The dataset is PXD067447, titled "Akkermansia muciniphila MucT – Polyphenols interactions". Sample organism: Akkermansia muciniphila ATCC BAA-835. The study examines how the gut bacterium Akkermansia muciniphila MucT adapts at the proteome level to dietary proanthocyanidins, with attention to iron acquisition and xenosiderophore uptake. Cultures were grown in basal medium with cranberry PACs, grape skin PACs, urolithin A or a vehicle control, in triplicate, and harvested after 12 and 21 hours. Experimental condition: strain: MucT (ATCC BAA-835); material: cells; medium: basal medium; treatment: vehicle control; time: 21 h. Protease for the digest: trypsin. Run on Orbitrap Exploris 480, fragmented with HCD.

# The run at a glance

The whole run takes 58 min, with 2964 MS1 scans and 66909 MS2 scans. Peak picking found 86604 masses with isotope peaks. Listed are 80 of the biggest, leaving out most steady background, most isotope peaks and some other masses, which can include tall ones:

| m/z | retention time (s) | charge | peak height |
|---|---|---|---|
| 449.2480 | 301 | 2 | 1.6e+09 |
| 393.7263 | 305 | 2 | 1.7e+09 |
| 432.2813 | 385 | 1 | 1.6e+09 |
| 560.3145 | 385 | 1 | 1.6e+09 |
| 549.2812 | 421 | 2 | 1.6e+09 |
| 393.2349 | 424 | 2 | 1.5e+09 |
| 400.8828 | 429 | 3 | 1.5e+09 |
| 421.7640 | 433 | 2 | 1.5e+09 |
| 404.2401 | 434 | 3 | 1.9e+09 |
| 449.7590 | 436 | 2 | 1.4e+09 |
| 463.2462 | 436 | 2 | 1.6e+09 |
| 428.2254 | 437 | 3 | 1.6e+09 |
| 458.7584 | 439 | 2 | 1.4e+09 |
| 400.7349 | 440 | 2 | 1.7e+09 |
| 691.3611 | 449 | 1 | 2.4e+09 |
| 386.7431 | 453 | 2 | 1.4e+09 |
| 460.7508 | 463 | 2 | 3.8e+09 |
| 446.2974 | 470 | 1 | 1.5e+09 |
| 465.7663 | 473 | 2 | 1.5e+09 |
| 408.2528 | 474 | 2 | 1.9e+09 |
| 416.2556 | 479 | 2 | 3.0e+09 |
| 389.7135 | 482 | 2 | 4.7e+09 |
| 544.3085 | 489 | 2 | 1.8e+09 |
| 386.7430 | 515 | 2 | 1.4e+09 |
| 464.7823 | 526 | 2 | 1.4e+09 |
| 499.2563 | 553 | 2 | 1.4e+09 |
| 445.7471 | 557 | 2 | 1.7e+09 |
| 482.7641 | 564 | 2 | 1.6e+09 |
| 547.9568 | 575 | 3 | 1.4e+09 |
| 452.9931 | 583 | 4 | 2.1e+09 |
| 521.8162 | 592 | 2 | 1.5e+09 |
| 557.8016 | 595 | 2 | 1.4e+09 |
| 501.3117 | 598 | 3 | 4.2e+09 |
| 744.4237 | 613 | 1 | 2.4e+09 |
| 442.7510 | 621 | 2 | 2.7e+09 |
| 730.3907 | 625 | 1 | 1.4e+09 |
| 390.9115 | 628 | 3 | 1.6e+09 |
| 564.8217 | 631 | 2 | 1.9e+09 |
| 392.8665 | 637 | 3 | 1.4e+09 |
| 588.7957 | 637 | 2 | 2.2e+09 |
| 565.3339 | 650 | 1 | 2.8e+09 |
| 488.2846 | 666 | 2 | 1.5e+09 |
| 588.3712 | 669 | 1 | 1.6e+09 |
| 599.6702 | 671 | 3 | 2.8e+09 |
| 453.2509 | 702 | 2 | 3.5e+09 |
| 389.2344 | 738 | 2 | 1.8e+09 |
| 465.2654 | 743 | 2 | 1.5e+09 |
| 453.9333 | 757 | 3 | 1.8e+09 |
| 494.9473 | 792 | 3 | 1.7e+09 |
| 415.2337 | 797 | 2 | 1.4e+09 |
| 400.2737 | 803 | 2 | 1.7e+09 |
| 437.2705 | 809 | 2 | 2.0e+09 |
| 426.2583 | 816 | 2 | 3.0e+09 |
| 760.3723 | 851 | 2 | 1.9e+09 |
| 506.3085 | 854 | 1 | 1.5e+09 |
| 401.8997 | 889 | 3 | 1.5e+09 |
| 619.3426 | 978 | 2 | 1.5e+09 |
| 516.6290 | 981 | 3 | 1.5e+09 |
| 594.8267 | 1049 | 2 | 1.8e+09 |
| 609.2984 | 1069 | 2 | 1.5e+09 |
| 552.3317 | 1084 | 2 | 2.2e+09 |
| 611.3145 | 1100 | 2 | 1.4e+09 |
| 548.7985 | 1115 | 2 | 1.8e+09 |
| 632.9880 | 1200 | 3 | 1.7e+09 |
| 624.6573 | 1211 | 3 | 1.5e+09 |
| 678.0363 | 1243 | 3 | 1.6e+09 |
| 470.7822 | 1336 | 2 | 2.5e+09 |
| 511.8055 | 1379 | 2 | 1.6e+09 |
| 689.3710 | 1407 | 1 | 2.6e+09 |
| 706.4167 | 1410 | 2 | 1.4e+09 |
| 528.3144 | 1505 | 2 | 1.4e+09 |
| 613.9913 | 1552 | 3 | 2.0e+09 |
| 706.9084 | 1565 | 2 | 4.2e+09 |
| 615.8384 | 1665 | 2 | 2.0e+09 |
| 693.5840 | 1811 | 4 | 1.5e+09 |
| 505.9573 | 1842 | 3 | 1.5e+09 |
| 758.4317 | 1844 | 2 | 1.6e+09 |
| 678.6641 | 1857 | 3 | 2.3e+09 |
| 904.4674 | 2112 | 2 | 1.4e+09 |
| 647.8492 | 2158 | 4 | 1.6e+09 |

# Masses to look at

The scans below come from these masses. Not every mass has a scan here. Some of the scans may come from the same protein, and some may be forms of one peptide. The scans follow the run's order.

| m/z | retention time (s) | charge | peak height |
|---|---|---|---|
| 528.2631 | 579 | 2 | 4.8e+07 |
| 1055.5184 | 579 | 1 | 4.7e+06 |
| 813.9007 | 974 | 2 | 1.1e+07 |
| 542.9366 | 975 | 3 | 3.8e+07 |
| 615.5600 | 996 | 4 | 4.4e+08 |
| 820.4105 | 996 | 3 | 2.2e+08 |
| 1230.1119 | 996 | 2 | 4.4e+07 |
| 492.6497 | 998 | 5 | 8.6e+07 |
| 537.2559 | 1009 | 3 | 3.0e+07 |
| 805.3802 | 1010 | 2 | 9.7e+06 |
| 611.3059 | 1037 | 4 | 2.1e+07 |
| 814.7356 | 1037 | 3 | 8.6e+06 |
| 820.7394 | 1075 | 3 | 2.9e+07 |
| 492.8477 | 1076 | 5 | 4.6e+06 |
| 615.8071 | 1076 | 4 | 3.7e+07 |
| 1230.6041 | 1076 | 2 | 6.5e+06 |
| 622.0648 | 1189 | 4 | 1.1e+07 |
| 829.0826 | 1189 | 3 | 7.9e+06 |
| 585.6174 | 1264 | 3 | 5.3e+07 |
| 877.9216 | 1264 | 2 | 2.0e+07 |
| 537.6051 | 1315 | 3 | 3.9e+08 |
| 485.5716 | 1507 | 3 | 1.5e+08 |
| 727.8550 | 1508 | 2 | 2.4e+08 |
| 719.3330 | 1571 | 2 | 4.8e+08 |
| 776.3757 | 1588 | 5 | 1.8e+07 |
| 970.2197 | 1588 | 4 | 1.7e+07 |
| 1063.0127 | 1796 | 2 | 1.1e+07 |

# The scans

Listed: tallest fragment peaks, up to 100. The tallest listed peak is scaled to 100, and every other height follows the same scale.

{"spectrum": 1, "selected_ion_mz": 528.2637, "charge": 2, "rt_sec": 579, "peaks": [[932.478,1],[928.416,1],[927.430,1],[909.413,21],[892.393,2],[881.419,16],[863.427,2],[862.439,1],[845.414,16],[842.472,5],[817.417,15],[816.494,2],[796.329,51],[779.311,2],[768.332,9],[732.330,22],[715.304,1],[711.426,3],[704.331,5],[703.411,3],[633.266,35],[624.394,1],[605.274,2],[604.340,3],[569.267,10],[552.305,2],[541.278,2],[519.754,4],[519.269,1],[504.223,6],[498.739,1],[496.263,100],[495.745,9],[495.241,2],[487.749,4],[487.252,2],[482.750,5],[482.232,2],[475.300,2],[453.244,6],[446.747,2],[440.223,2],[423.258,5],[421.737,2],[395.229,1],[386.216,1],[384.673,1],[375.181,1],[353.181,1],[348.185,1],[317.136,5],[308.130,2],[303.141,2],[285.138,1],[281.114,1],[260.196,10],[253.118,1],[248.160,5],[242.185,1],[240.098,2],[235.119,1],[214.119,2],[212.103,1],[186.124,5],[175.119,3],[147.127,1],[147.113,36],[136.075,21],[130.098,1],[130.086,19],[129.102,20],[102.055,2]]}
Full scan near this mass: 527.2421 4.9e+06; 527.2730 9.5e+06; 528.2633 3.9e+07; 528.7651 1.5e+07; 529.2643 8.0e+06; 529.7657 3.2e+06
Annotated peaks:
496.263  precursor-CH4SO(2+)
796.329  b6
147.113  y1
633.266  b5
732.330  b6-CH4SO
136.075  immonium Y
909.413  b7
129.102  y1-H2O
130.086  y1-NH3
881.419  a7
845.414  b7-CH4SO
569.267  b5-CH4SO
260.196  y2
768.332  a6
504.223  b4
317.136  b5(2+)
423.258  y3
519.754  precursor-NH3(2+)
440.223  b4-CH4SO
102.055  immonium E
552.305  y4
605.274  a5
308.130  b5-H2O(2+)
892.393  b7-NH3
242.185  y2-H2O
375.181  b3
Peptide call: RAM[Oxidation]EEYIK, probability 99%
Source protein: Uncharacterized protein (Amuc_1656, B2UM31)

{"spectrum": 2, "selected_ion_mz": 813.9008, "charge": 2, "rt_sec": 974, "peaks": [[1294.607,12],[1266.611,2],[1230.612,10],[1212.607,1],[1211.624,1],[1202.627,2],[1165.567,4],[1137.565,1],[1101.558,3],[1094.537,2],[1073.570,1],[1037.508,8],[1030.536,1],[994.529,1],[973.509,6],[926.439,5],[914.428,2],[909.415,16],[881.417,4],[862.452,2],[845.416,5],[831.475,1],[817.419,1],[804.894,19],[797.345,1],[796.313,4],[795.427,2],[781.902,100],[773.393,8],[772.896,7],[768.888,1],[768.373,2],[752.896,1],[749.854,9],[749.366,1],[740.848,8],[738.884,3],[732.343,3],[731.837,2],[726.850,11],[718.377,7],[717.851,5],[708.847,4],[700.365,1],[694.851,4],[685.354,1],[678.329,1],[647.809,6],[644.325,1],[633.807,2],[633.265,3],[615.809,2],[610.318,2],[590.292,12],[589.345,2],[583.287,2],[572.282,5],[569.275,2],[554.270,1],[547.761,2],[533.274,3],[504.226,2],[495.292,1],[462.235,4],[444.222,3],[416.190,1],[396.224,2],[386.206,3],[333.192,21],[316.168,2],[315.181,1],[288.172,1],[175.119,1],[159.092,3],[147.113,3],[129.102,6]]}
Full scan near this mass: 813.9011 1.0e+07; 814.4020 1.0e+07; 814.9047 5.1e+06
Compared with scan 1, the neutral mass is about 571.27 Da heavier. Shared peaks include scan 1's b4, b5, b7 and y1. Moved by the same mass: scan 1's y2 to 831.475 (y7 here), y3 to 994.529 (y8 here).
Annotated peaks:
781.902  precursor-CH4SO(2+)
333.192  y2
804.894  precursor-H2O(2+)
909.415  b7
590.292  y5
1294.607  b11
726.850  y12-H2O(2+)
1230.612  b11-CH4SO
740.848  b12(2+)
1037.508  b8
973.509  b8-CH4SO
647.809  b11(2+)
129.102  y1-H2O
572.282  y5-H2O
845.416  b7-CH4SO
1165.567  b10
462.235  y3
881.417  a7
732.343  b12-NH3(2+)
386.206  int(KGAE)
147.113  y1
159.092  immonium W
633.265  b5
533.274  y4
444.222  y3-H2O
583.287  b10(2+)
1266.611  a11
731.837  b12-H2O(2+)
316.168  y2-NH3
1094.537  b9
504.226  b4
1137.565  a10
994.529  y8
1030.536  b9-CH4SO
831.475  y7
315.181  y2-H2O
Peptide call: RAM[Oxidation]EEYIKGAEWK, probability 99%
Source protein: Uncharacterized protein (Amuc_1656, B2UM31)

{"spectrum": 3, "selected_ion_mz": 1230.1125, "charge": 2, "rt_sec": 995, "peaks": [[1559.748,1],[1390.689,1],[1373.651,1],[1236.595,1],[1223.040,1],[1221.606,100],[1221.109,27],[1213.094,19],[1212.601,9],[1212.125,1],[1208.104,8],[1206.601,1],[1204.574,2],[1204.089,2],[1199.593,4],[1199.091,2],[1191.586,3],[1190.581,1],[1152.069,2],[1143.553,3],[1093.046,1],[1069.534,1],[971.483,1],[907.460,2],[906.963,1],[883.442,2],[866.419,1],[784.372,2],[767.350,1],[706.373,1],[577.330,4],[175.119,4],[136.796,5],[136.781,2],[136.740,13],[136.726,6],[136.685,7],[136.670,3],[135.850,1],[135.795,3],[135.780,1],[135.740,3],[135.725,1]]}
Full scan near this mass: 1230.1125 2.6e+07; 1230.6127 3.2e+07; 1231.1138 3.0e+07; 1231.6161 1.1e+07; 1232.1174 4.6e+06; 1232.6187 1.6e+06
Annotated peaks:
1221.606  precursor-NH3(2+)
1221.109  precursor-H2O(2+)
577.330  y5
175.119  y1
883.442  b8
907.460  y16(2+) isotope
784.372  b7
906.963  y16(2+)
1206.601  b11
706.373  y6
1373.651  y12-NH3
866.419  b8-NH3
767.350  b7-NH3
1559.748  y14-NH3
1236.595  y11-NH3
1390.689  y12
1069.534  b10
Peptide call: QFATAQHVSVHGYNGRETLTSR, probability 90%
Source protein: Uncharacterized protein (Amuc_1656, B2UM31)

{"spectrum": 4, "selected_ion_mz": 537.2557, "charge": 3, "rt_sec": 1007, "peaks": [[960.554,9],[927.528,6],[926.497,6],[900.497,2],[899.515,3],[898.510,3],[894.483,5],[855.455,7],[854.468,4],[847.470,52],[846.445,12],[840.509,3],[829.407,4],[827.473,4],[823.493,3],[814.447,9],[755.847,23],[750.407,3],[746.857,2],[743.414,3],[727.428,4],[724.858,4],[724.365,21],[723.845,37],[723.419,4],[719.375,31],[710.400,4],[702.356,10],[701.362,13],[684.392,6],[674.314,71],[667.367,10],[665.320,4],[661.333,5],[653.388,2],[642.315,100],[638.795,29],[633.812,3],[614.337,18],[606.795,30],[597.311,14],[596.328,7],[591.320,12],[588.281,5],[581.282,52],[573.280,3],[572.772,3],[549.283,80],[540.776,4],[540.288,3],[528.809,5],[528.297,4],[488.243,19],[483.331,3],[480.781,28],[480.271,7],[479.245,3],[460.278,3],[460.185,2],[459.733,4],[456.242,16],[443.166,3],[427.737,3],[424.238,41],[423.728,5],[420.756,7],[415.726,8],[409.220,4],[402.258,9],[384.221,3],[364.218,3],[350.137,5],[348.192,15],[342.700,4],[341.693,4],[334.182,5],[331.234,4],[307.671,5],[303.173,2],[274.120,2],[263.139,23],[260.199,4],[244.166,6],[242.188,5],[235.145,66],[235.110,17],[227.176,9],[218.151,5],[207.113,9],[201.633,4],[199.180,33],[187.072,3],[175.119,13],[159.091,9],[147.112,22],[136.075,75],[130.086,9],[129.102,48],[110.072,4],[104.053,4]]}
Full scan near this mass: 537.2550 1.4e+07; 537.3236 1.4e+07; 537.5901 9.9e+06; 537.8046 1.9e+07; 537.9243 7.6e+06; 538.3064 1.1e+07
Annotated peaks:
642.315  y12-CH4SO(2+)
549.283  y10-CH4SO(2+)
136.075  immonium Y
674.314  y12(2+)
235.145  a2
581.282  y10(2+)
723.845  y13-CH4SO(2+)
606.795  y11-CH4SO(2+)
638.795  y11(2+)
263.139  b2
755.847  y13(2+)
488.243  y9(2+)
456.242  y9-CH4SO(2+)
175.119  y1
667.367  y6-NH3
402.258  y3
159.091  immonium W
684.392  y6
350.137  int(YAD)
104.053  immonium M
342.700  y6(2+)
201.633  y3(2+)
459.733  y8(2+)
573.280  y10-NH3(2+) isotope
572.772  y10-NH3(2+)
479.245  y9-H2O(2+)
Peptide call: VYADWGSM[Oxidation]PANARR, probability 99%
Source protein: Uncharacterized protein (Amuc_1656, B2UM31)
Another precursor seems to contribute: YAIIPDRAR (2+, m/z 537.81): b2 235.110, b3 348.192, y5 614.337, y7 840.509, b8 900.497

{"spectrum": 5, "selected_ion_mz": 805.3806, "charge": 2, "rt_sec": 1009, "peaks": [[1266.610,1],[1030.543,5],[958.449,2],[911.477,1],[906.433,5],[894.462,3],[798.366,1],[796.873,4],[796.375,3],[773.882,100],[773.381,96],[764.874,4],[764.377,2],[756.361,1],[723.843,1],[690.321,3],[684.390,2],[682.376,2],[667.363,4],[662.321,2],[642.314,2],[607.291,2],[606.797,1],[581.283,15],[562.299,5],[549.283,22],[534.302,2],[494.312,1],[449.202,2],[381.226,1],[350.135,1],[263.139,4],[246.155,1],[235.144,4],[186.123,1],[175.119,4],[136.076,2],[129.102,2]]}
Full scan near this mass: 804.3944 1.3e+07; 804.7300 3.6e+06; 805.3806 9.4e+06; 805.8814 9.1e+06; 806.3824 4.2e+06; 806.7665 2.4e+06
The same neutral mass as scan 4, in a different charge state and at about the same time. Shared peaks include scan 4's b2, y1, y6 and y10(2+).
Annotated peaks:
773.882  precursor-CH4SO(2+) isotope
773.381  precursor-CH4SO(2+)
549.283  y10-CH4SO(2+)
581.283  y10(2+)
175.119  y1
796.873  precursor-NH3(2+)
235.144  a2
667.363  y6-NH3
263.139  b2
796.375  precursor-H2O(2+)
684.390  y6
136.076  immonium Y
449.202  b4
958.449  y9-NH3
911.477  y9-CH4SO
Peptide call: VYADWGSM[Oxidation]PANARR, probability 90%
Source protein: Uncharacterized protein (Amuc_1656, B2UM31)

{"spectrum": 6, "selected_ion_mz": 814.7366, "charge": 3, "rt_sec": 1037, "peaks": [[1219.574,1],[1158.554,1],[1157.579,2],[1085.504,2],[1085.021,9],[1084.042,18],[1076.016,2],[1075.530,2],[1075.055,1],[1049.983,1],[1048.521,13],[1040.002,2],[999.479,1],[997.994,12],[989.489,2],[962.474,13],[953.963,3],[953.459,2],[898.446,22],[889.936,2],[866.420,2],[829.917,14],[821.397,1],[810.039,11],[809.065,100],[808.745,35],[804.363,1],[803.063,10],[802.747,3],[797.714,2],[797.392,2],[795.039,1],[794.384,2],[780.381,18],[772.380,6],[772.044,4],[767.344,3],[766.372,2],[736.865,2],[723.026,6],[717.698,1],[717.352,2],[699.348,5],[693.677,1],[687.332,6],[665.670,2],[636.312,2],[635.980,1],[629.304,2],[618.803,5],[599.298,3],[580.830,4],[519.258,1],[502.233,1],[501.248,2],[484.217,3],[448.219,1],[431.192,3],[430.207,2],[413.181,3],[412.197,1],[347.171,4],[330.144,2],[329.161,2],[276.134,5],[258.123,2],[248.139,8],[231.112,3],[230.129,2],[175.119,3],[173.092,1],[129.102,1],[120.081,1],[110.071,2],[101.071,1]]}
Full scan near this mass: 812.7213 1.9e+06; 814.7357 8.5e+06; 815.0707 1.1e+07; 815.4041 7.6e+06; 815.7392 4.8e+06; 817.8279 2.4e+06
Compared with scan 3, the neutral mass is about 17.02 Da lighter. Shared peaks include scan 3's y1. Shifted by that mass: that scan's b7 to 767.344, b8 to 866.420.
Annotated peaks:
809.065  precursor-NH3(3+)
808.745  precursor-H2O(3+)
898.446  y16-NH3(2+)
1084.042  y20-NH3(2+)
780.381  y14-NH3(2+)
829.917  y15-NH3(2+)
962.474  y17-NH3(2+)
1048.521  y19-NH3(2+)
997.994  y18-NH3(2+)
687.332  y12-NH3(2+)
618.803  y11-NH3(2+)
231.112  a2
431.192  b4
413.181  b4-H2O
484.217  b5-H2O
767.344  b7
175.119  y1
1157.579  y21-NH3(2+)
736.865  y13-NH3(2+)
866.420  b8
330.144  b3
953.459  b9
110.071  immonium H
230.129  y4-NH3(2+)
101.071  immonium Q
502.233  b5
120.081  immonium F
173.092  int(AT)
Peptide call: [Gln->pyro-Glu]-QFATAQHVSVHGYNGRETLTSR, probability 90%
Source protein: Uncharacterized protein (Amuc_1656, B2UM31)

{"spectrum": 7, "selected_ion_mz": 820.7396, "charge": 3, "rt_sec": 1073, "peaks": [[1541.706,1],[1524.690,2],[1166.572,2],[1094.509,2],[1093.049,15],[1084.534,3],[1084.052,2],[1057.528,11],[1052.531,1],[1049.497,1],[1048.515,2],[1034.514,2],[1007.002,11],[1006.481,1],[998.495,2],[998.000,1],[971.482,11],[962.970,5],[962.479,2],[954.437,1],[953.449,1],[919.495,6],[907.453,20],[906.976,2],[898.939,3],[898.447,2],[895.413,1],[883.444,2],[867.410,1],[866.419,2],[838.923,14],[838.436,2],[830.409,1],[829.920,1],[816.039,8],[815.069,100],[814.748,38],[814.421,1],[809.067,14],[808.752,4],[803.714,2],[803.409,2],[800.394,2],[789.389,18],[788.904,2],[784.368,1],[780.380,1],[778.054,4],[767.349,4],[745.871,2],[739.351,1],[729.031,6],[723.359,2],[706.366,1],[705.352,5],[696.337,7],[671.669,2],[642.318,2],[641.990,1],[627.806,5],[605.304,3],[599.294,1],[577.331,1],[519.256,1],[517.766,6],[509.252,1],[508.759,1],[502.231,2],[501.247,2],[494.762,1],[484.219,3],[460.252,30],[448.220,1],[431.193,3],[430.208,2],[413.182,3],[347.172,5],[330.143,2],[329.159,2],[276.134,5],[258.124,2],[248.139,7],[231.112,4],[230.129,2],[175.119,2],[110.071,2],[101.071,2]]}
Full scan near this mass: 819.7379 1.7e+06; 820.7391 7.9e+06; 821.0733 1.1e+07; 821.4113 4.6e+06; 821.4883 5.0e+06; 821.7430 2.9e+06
Relative to scan 3, this peptide measures about 0.99 Da heavier. Recurring here: that scan's b7, b8, y1, y5 and y6. Moved by the same mass, divided by the ion's charge: scan 3's y16(2+) to 907.453.
Annotated peaks:
815.069  precursor-NH3(3+)
460.252  y8(2+)
907.453  y16(2+)
789.389  y14(2+)
1093.049  y20(2+)
838.923  y15(2+)
1057.528  y19(2+)
971.482  y17(2+)
1007.002  y18(2+)
696.337  y12(2+)
248.139  a2
517.766  y9(2+)
729.031  y20(3+)
919.495  y8
705.352  y19(3+)
962.970  y17-NH3(2+)
276.134  b2
627.806  y11(2+)
347.172  b3
778.054  y21(3+)
767.349  b7-NH3
1084.534  y20-NH3(2+)
431.193  b4-NH3
898.939  y16-NH3(2+)
866.419  b8-NH3
1524.690  b14-NH3
175.119  y1
745.871  y13(2+)
998.495  y18-NH3(2+)
110.071  immonium H
258.124  b2-H2O
1034.514  y9
898.447  y16-H2O(2+)
962.479  y17-H2O(2+)
883.444  b8
501.247  b5-H2O
1166.572  y21(2+)
230.129  y4-NH3(2+)
502.231  b5-NH3
101.071  a1
330.143  b3-NH3
430.208  b4-H2O
329.159  b3-H2O
1048.515  y19-H2O(2+)
1541.706  b14
784.368  b7
830.409  y15-NH3(2+)
448.220  b4
577.331  y5
519.256  b5
1049.497  b19(2+)
508.759  y9-H2O(2+)
829.920  y15-H2O(2+)
998.000  y18-H2O(2+)
706.366  y6
780.380  y14-H2O(2+)
953.449  b9-NH3
509.252  y9-NH3(2+)
599.294  y10(2+)
Peptide call: QFATAQHVSVHGYN[Deamidated]GRETLTSR, probability 99%
Source protein: Uncharacterized protein (Amuc_1656, B2UM31)

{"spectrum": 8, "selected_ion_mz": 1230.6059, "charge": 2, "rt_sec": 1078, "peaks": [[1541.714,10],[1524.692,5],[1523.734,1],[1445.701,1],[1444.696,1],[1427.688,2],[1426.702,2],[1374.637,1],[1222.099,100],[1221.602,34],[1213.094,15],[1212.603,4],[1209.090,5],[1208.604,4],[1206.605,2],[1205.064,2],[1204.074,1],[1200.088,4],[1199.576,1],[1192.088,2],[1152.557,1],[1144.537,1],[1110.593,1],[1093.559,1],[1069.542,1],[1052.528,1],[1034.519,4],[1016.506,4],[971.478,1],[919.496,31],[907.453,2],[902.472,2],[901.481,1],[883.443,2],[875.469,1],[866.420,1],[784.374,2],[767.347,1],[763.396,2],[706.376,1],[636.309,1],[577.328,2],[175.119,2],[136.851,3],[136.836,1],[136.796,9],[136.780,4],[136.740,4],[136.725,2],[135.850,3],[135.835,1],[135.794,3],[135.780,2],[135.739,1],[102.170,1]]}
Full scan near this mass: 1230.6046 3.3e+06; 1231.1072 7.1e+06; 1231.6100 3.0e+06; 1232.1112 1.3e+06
Same neutral mass as scan 7, at another charge and at about the same time. Recurring here: scan 7's b14, y1, y5, y6, y8, y9, y16(2+) and y17(2+).
Annotated peaks:
1222.099  precursor-NH3(2+)
1221.602  precursor-H2O(2+)
919.496  y8
1541.714  b14
1524.692  b14-NH3
1016.506  y9-H2O
1034.519  y9
883.443  b8
902.472  y8-NH3
577.328  y5
175.119  y1
1426.702  b13
784.374  b7
1206.605  b11
907.453  y16(2+)
901.481  y8-H2O
866.420  b8-NH3
1069.542  b10
971.478  y17(2+)
706.376  y6
767.347  b7-NH3
1374.637  y12-NH3
1052.528  b10-NH3
Peptide call: QFATAQHVSVHGYN[Deamidated]GRETLTSR, probability 99%
Source protein: Uncharacterized protein (Amuc_1656, B2UM31)

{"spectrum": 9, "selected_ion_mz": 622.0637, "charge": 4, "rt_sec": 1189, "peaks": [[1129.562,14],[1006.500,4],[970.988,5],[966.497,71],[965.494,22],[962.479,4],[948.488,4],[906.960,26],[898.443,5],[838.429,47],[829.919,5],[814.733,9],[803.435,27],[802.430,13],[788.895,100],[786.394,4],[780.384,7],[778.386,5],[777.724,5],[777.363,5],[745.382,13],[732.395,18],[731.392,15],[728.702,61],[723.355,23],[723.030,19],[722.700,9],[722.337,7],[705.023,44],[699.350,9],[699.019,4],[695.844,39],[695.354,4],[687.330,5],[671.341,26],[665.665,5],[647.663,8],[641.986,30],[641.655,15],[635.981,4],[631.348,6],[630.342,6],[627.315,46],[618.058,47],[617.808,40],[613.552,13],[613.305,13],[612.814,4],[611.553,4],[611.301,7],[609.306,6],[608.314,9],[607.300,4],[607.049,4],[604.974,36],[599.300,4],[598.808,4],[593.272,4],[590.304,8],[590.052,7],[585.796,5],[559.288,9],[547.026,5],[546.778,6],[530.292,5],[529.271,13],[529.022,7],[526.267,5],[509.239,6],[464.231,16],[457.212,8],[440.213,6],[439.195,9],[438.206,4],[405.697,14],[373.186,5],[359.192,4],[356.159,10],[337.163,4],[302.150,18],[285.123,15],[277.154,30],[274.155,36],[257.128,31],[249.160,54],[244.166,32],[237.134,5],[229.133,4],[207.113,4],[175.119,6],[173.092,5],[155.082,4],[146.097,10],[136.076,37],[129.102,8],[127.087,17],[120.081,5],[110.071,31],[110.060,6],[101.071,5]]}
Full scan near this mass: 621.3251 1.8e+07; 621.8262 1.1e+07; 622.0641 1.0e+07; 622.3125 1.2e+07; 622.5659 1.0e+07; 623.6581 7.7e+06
Annotated peaks: none made
Peptide call: unidentified

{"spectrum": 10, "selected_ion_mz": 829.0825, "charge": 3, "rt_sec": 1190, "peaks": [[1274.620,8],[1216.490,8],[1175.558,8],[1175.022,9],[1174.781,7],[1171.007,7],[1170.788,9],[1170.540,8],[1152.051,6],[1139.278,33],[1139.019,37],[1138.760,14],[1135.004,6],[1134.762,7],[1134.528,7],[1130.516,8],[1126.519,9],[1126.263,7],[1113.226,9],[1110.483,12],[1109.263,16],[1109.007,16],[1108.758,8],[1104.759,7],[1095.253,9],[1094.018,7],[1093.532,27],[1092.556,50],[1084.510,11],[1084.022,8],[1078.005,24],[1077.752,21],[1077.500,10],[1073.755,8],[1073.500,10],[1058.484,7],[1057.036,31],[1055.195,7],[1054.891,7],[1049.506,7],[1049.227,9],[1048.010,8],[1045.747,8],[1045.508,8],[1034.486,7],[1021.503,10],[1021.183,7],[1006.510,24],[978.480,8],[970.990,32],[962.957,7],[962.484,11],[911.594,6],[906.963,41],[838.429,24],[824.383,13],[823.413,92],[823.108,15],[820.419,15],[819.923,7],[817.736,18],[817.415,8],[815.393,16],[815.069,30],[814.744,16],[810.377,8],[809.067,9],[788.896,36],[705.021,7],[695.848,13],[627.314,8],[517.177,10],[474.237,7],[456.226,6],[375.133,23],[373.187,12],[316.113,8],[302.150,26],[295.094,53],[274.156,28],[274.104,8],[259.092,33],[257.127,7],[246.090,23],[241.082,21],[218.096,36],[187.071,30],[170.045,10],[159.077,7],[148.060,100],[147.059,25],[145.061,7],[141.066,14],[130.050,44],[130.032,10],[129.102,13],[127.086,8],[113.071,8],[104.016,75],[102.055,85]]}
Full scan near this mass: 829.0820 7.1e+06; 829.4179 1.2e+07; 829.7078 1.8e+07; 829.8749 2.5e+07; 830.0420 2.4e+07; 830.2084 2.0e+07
Annotated peaks:
823.413  precursor-NH3(3+)
102.055  immonium E
1092.556  y20(2+)
906.963  y16(2+)
788.896  y14(2+)
970.990  y17(2+)
1057.036  y19(2+)
274.156  a2
302.150  b2
1006.510  y18(2+)
838.429  y15(2+)
695.848  y12(2+)
373.187  b3
962.484  y17-NH3(2+)
627.314  y11(2+)
127.086  a1
1084.022  y20-NH3(2+)
978.480  b9-H2O
474.237  b4
705.021  y19(3+)
456.226  b4-H2O
Peptide call: [Delta:H(2)C(2)]-QFATAQHVSVHGYNGRETLTSR, probability 40%
Source protein: Uncharacterized protein (Amuc_1656, B2UM31), if the peptide is right

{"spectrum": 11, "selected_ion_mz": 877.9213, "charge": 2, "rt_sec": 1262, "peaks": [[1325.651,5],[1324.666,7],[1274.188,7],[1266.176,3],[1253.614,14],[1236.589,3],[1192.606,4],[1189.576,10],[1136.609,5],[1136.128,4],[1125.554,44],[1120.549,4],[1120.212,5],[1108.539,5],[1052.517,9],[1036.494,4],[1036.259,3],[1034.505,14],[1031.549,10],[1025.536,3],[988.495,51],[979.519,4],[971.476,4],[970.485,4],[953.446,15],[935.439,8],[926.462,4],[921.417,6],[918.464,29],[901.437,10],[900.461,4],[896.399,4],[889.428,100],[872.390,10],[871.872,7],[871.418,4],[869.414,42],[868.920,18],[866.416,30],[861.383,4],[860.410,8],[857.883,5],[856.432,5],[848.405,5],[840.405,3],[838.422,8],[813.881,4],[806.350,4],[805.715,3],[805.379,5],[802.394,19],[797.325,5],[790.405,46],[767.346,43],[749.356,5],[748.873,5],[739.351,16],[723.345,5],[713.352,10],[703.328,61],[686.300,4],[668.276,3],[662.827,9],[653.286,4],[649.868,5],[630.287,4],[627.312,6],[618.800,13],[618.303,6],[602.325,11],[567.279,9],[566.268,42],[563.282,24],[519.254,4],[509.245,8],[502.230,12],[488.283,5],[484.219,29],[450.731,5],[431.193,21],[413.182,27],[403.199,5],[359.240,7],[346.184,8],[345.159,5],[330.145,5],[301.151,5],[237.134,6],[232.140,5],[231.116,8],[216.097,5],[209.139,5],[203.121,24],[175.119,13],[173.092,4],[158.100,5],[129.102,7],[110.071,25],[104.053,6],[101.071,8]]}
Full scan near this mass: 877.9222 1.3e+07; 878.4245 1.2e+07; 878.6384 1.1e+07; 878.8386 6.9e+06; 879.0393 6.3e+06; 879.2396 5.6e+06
Against scan 6, the neutral mass is about 687.36 Da lighter. Shared peaks include scan 6's b3, b4, b5, b7, b8, b9 and y1.
Annotated peaks:
889.428  y8
703.328  y6
988.495  y9
1125.554  y10
767.346  b7
869.414  precursor-NH3(2+)
566.268  y5
866.416  b8
484.219  b5-H2O
413.182  b4-H2O
110.071  immonium H
563.282  y10(2+)
431.193  b4
802.394  y7
868.920  precursor-H2O(2+)
739.351  a7
953.446  b9
1034.505  b10-H2O
1253.614  y11
175.119  y1
618.800  y11-NH3(2+)
502.230  b5
1189.576  b11
713.352  y13(2+)
662.827  y12(2+)
1052.517  b10
935.439  b9-H2O
838.422  a8
346.184  y3
231.116  a2
101.071  immonium Q
509.245  y4
627.312  y11(2+)
237.134  int(HV)
618.303  y11-H2O(2+)
330.145  b3
403.199  a4
748.873  y14(2+)
232.140  y2
848.405  b8-H2O
301.151  int(TAQ)
209.139  int(HV-CO)
971.476  y9-NH3
630.287  b6
970.485  y9-H2O
871.418  y8-H2O
686.300  y6-NH3
173.092  int(AT)
1236.589  y11-NH3
Peptide call: [Gln->pyro-Glu]-QFATAQHVSVHGYNGR, probability 99%
Source protein: Uncharacterized protein (Amuc_1656, B2UM31)
Another precursor seems to contribute: MVNEGHEVGNHTWNHVYLSKVPREKAESQLQSTNEAIR (5+, m/z 878.44): b3 345.159, y3 359.240, y4 488.283, y5 602.325, y7 790.405, b7 797.325, b8 896.399, y8 918.464, y9 1031.549

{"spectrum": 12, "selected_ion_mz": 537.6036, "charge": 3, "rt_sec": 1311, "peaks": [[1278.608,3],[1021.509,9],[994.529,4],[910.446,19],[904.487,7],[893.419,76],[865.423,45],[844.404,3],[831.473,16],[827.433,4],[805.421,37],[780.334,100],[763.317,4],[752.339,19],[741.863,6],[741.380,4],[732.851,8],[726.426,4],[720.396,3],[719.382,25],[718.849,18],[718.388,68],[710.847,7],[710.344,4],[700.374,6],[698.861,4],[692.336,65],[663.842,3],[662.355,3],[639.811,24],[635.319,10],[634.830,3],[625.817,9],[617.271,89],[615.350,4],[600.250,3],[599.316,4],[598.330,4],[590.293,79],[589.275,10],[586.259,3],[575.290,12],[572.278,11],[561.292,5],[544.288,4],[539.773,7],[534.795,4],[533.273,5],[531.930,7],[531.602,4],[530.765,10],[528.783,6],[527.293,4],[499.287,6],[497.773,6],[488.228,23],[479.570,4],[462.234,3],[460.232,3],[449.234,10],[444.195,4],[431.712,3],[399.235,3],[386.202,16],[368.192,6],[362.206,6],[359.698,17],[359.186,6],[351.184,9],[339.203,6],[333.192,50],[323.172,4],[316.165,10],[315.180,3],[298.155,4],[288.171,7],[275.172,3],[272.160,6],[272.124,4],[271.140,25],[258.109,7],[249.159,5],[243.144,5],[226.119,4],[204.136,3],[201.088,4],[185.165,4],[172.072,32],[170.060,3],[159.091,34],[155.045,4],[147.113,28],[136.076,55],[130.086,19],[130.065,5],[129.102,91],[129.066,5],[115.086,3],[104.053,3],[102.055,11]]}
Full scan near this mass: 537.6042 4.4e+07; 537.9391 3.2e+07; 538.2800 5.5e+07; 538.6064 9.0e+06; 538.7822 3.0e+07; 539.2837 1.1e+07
Compared with scan 2, the neutral mass is about 16.00 Da lighter. Recurring here: that scan's y1, y2, y3, y4, y5, y7 and y8. Shifted by that mass, divided by the ion's charge: that scan's b4 to 488.228, b5 to 617.271, b7 to 893.419, b8 to 1021.509, b10(2+) to 575.290.
Annotated peaks:
780.334  b6
129.102  y1-H2O
617.271  b5
590.293  y5
893.419  b7
718.388  y6
692.336  y11(2+)
136.076  immonium Y
333.192  y2
865.423  a7
159.091  immonium W
147.113  y1
639.811  b11(2+)
488.228  b4
130.086  y1-NH3
752.339  a6
718.849  y12-H2O(2+)
359.698  y6(2+)
831.473  y7
386.202  int(KGAE)
575.290  b10(2+)
572.278  y5-H2O
102.055  immonium E
530.765  b9-H2O(2+)
316.165  y2-NH3
589.275  a5
351.184  y6-NH3(2+)
1021.509  b8
732.851  b12(2+)
258.109  int(GAE)
539.773  b9(2+)
531.930  precursor-NH3(3+)
359.186  b3
700.374  y6-H2O
497.773  y8(2+)
129.066  int(GA)
533.273  y4
201.088  int(AE)
531.602  precursor-H2O(3+)
994.529  y8
315.180  y2-H2O
460.232  a4
600.250  b5-NH3
104.053  immonium M
462.234  y3
1278.608  b11
Peptide call: RAMEEYIKGAEWK, probability 99%
Source protein: Uncharacterized protein (Amuc_1656, B2UM31)
Another precursor seems to contribute: GNVIGWSSAGK (2+, m/z 538.28): b2 172.072, y2 204.136, b3 271.140, y3 275.172, y4 362.206, y5 449.234, y6 635.319, y8 805.421, y9 904.487

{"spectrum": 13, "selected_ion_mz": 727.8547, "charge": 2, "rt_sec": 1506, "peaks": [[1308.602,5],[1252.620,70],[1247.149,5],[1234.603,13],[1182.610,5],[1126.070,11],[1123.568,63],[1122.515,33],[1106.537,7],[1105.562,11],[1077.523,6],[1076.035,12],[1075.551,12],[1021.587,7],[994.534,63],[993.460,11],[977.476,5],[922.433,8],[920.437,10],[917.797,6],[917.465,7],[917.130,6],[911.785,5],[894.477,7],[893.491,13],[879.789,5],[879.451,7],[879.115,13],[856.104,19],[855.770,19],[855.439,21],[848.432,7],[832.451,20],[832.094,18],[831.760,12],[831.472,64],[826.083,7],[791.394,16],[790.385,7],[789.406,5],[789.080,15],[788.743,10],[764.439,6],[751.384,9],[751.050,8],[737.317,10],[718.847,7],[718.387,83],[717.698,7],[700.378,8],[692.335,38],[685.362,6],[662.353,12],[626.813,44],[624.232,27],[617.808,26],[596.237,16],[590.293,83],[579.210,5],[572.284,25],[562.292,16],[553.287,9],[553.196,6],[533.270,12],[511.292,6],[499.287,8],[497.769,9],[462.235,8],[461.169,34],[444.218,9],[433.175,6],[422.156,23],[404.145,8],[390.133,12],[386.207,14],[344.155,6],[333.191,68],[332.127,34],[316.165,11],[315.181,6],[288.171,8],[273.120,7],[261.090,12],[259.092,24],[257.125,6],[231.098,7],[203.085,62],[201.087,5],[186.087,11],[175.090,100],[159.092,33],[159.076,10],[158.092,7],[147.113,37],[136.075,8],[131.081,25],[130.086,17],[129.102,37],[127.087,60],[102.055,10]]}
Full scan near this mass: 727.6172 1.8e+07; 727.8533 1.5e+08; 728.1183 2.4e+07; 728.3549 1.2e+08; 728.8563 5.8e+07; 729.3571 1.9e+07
Compared with scan 12, the neutral mass is about 156.09 Da lighter. Shared peaks include that scan's y3, y4, y5, y6, y7, y8, y8(2+) and y11(2+). Moved by the same mass: scan 12's b3 to 203.085 (b2 here), b4 to 332.127 (b3 here), b5 to 461.169 (b4 here), b6 to 624.232 (b5 here), b7 to 737.317 (b6 here).
Annotated peaks:
175.090  a2
590.293  y5
718.387  y6
1252.620  y10
333.191  y2
831.472  y7
1123.568  y9
994.534  y8
203.085  b2
626.813  y10(2+)
692.335  y11(2+)
147.113  y1
129.102  y1-H2O
332.127  b3
461.169  b4
1122.515  b10
159.092  immonium W
624.232  b5
617.808  y10-H2O(2+)
572.284  y5-H2O
259.092  int(EE)
422.156  int(EEY)
130.086  y1-NH3
596.237  a5
562.292  y9(2+)
1234.603  y10-H2O
390.133  int(MEE)
261.090  int(ME)
533.270  y4
316.165  y2-NH3
1105.562  y9-H2O
737.317  b6
102.055  immonium E
497.769  y8(2+)
553.287  y9-H2O(2+)
462.235  y3
404.145  int(EEY-H2O)
136.075  immonium Y
700.378  y6-H2O
922.433  b8
231.098  int(EE-CO)
718.847  precursor-H2O(2+)
553.196  int(MEEY)
433.175  a4
315.181  y2-H2O
201.087  int(AE)
1308.602  b11
Peptide call: AMEEYIKGAEWK, probability 99%
Source protein: Uncharacterized protein (Amuc_1656, B2UM31)

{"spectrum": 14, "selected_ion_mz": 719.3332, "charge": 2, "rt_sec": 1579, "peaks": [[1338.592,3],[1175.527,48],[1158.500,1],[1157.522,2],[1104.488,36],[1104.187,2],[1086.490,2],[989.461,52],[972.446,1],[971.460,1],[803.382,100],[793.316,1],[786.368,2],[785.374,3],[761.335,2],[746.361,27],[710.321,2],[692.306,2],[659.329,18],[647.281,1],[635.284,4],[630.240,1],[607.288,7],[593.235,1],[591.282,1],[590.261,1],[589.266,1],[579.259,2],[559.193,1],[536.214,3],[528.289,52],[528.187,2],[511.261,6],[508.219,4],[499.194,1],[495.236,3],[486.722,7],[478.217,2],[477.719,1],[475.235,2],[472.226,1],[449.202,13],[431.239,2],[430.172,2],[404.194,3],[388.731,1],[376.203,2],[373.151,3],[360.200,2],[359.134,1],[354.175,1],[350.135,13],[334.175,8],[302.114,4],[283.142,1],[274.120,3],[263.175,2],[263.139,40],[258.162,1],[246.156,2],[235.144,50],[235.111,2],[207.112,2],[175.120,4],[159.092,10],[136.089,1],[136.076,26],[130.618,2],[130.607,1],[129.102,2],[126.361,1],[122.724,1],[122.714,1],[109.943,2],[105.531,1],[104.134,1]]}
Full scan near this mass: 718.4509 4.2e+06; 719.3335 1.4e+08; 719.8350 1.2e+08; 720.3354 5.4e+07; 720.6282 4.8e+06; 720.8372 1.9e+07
Against scan 4, this peptide measures about 172.09 Da lighter. Recurring here: scan 4's b2 and y1. Moved by the same mass, divided by the ion's charge: that scan's y10(2+) to 495.236 (y9(2+) here).
Annotated peaks:
803.382  y8
528.289  y5
989.461  y9
235.144  a2
1175.527  y11
263.139  b2
1104.488  y10
746.361  y7
136.076  immonium Y
659.329  y6
350.135  int(YAD)
449.202  b4
159.092  immonium W
334.175  b3
607.288  a5
486.722  y9-NH3(2+)
511.261  y5-NH3
635.284  b5
302.114  int(DW)
175.120  y1
373.151  int(ADW)
1338.592  y12
536.214  int(YADW)
785.374  y8-H2O
274.120  int(DW-CO)
495.236  y9(2+)
1157.522  y11-H2O
430.172  int(ADWG)
431.239  y4
246.156  y2
710.321  precursor-H2O(2+)
360.200  y3
692.306  b6
579.259  y11-H2O(2+)
359.134  int(DWG)
283.142  int(PAN)
354.175  int(PANA)
1158.500  y11-NH3
971.460  y9-H2O
Peptide call: VYADWGSMPANAR, probability 99%
Source protein: Uncharacterized protein (Amuc_1656, B2UM31)

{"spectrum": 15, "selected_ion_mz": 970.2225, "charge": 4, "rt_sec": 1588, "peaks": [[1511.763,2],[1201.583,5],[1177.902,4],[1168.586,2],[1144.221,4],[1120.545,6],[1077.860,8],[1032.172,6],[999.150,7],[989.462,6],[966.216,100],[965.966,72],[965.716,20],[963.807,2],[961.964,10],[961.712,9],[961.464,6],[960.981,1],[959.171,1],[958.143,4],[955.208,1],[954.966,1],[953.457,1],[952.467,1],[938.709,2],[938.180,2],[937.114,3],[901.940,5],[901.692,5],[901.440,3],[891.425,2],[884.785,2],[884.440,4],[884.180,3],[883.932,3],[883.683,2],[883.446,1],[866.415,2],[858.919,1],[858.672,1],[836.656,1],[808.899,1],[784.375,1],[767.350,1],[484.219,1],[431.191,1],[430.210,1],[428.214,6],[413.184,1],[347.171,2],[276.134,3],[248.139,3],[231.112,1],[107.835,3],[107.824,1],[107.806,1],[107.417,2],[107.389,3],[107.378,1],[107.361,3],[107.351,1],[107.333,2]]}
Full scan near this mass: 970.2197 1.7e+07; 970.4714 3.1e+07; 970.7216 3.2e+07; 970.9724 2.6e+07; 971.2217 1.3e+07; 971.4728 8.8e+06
Relative to scan 7, this peptide measures about 1417.66 Da heavier. The peaks in common include that scan's b2, b3, b7 and b8. Shifted by that mass, divided by the ion's charge: scan 7's y19(3+) to 1177.902 (y32(3+) here), y20(3+) to 1201.583 (y33(3+) here).
Annotated peaks:
966.216  precursor-NH3(4+) isotope
965.966  precursor-NH3(4+)
965.716  precursor-H2O(4+)
1077.860  y29(3+)
999.150  y27(3+)
1032.172  y28(3+)
989.462  y9
1120.545  y30(3+)
1201.583  y33(3+)
901.940  y33(4+) 2nd isotope
901.692  y33(4+) isotope
1177.902  y32(3+)
1144.221  y31(3+)
248.139  a2
884.180  y32(4+) 2nd isotope
883.932  y32(4+) isotope
901.440  y33(4+)
937.114  y25(3+)
276.134  b2
347.171  b3
963.807  b26(3+)
891.425  y16(2+)
883.683  y32(4+)
866.415  b8-NH3
952.467  b9-H2O
883.446  b8
784.375  b7
767.350  b7-NH3
430.210  b4-H2O
431.191  b4-NH3
953.457  b9-NH3
Peptide call: QFATAQHVSVHGYNGRETLTSRVYADWGSMPANAR, probability 90%
Source protein: Uncharacterized protein (Amuc_1656, B2UM31)

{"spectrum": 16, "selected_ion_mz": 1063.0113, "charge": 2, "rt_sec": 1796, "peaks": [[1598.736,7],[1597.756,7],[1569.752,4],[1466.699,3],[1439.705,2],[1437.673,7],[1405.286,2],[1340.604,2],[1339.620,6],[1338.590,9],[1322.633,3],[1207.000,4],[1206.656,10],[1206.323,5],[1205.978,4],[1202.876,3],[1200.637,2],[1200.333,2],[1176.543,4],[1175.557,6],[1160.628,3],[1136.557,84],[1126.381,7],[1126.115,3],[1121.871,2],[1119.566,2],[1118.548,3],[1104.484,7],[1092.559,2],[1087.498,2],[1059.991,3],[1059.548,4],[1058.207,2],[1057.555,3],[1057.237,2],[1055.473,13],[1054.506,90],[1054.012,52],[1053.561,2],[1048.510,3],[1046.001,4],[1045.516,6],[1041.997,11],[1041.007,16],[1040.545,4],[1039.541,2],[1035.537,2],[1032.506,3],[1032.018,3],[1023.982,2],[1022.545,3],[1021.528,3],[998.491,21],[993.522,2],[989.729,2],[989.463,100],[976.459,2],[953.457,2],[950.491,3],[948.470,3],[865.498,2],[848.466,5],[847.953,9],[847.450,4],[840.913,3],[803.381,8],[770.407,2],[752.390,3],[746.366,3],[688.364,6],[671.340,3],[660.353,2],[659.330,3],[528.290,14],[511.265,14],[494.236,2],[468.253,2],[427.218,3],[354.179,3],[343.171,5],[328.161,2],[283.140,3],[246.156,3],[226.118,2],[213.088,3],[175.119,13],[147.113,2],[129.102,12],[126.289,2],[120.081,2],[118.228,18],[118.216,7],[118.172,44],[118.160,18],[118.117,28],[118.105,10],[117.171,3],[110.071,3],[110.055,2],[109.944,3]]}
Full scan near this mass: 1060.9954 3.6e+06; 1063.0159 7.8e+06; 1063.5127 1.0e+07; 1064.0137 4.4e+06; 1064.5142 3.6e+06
Compared with scan 14, the neutral mass is about 687.36 Da heavier. Recurring here: scan 14's y2, y5, y6, y7, y8, y9, y10 and y12. Shifted by that mass: scan 14's b2 to 950.491 (b8 here), b3 to 1021.528 (b9 here), b4 to 1136.557 (b10 here), b5 to 1322.633 (b11 here).
Annotated peaks:
989.463  y9
1054.506  precursor-NH3(2+)
1136.557  b10
1054.012  precursor-H2O(2+)
998.491  y18(2+)
528.290  y5
511.265  b9(2+)
175.119  y1
1338.590  y12
803.381  y8
1597.756  b14
1104.484  y10
1437.673  y13
688.364  b6
343.171  y3-NH3
1118.548  b10-H2O
1466.699  b13
354.179  int(PANA)
213.088  b2-H2O
1021.528  b9
283.140  int(PAN)
746.366  y7
659.330  y6
950.491  b8
427.218  b4-H2O
1322.633  b11
246.156  y2
671.340  b6-NH3
840.913  y15(2+)
770.407  b7-NH3
Peptide call: ETLTSRVYADWGSMPANAR, probability 99%
Source protein: Uncharacterized protein (Amuc_1656, B2UM31)

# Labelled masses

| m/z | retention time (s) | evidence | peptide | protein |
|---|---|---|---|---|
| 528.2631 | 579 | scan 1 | RAM[Oxidation]EEYIK | Uncharacterized protein (B2UM31) |
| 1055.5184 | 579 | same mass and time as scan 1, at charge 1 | RAM[Oxidation]EEYIK | Uncharacterized protein (B2UM31) |
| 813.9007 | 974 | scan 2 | RAM[Oxidation]EEYIKGAEWK | Uncharacterized protein (B2UM31) |
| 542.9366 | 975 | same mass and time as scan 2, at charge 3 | RAM[Oxidation]EEYIKGAEWK | Uncharacterized protein (B2UM31) |
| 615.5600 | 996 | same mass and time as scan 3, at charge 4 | QFATAQHVSVHGYNGRETLTSR | Uncharacterized protein (B2UM31) |
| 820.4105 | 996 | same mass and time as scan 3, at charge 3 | QFATAQHVSVHGYNGRETLTSR | Uncharacterized protein (B2UM31) |
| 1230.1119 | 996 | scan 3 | QFATAQHVSVHGYNGRETLTSR | Uncharacterized protein (B2UM31) |
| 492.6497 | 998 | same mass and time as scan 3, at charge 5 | QFATAQHVSVHGYNGRETLTSR | Uncharacterized protein (B2UM31) |
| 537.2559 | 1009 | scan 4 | VYADWGSM[Oxidation]PANARR | Uncharacterized protein (B2UM31) |
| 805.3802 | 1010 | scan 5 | VYADWGSM[Oxidation]PANARR | Uncharacterized protein (B2UM31) |
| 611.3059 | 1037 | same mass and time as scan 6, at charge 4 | [Gln->pyro-Glu]-QFATAQHVSVHGYNGRETLTSR | Uncharacterized protein (B2UM31) |
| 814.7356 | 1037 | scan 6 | [Gln->pyro-Glu]-QFATAQHVSVHGYNGRETLTSR | Uncharacterized protein (B2UM31) |
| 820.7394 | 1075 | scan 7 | QFATAQHVSVHGYN[Deamidated]GRETLTSR | Uncharacterized protein (B2UM31) |
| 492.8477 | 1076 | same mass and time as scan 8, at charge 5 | QFATAQHVSVHGYN[Deamidated]GRETLTSR | Uncharacterized protein (B2UM31) |
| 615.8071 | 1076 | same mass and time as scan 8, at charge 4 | QFATAQHVSVHGYN[Deamidated]GRETLTSR | Uncharacterized protein (B2UM31) |
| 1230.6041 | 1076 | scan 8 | QFATAQHVSVHGYN[Deamidated]GRETLTSR | Uncharacterized protein (B2UM31) |
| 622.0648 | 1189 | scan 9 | unassigned | - |
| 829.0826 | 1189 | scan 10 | [Delta:H(2)C(2)]-QFATAQHVSVHGYNGRETLTSR (only a guess) | Uncharacterized protein (B2UM31), if the peptide is right |
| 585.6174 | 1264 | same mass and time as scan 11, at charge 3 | [Gln->pyro-Glu]-QFATAQHVSVHGYNGR | Uncharacterized protein (B2UM31) |
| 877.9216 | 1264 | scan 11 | [Gln->pyro-Glu]-QFATAQHVSVHGYNGR | Uncharacterized protein (B2UM31) |
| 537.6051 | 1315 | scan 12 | RAMEEYIKGAEWK | Uncharacterized protein (B2UM31) |
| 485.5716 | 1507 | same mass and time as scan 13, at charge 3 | AMEEYIKGAEWK | Uncharacterized protein (B2UM31) |
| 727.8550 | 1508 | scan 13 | AMEEYIKGAEWK | Uncharacterized protein (B2UM31) |
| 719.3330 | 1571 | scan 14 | VYADWGSMPANAR | Uncharacterized protein (B2UM31) |
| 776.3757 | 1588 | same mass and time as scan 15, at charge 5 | QFATAQHVSVHGYNGRETLTSRVYADWGSMPANAR | Uncharacterized protein (B2UM31) |
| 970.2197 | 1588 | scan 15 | QFATAQHVSVHGYNGRETLTSRVYADWGSMPANAR | Uncharacterized protein (B2UM31) |
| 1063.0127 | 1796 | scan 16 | ETLTSRVYADWGSMPANAR | Uncharacterized protein (B2UM31) |

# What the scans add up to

- Scans 1, 2, 3, 4, 5, 6, 7, 8, 11, 12, 13, 14, 15 and 16: 9 peptides of Uncharacterized protein (Amuc_1656, B2UM31). These scans cover residues 52-99 of its 263 residues. Scan 10 may belong here too.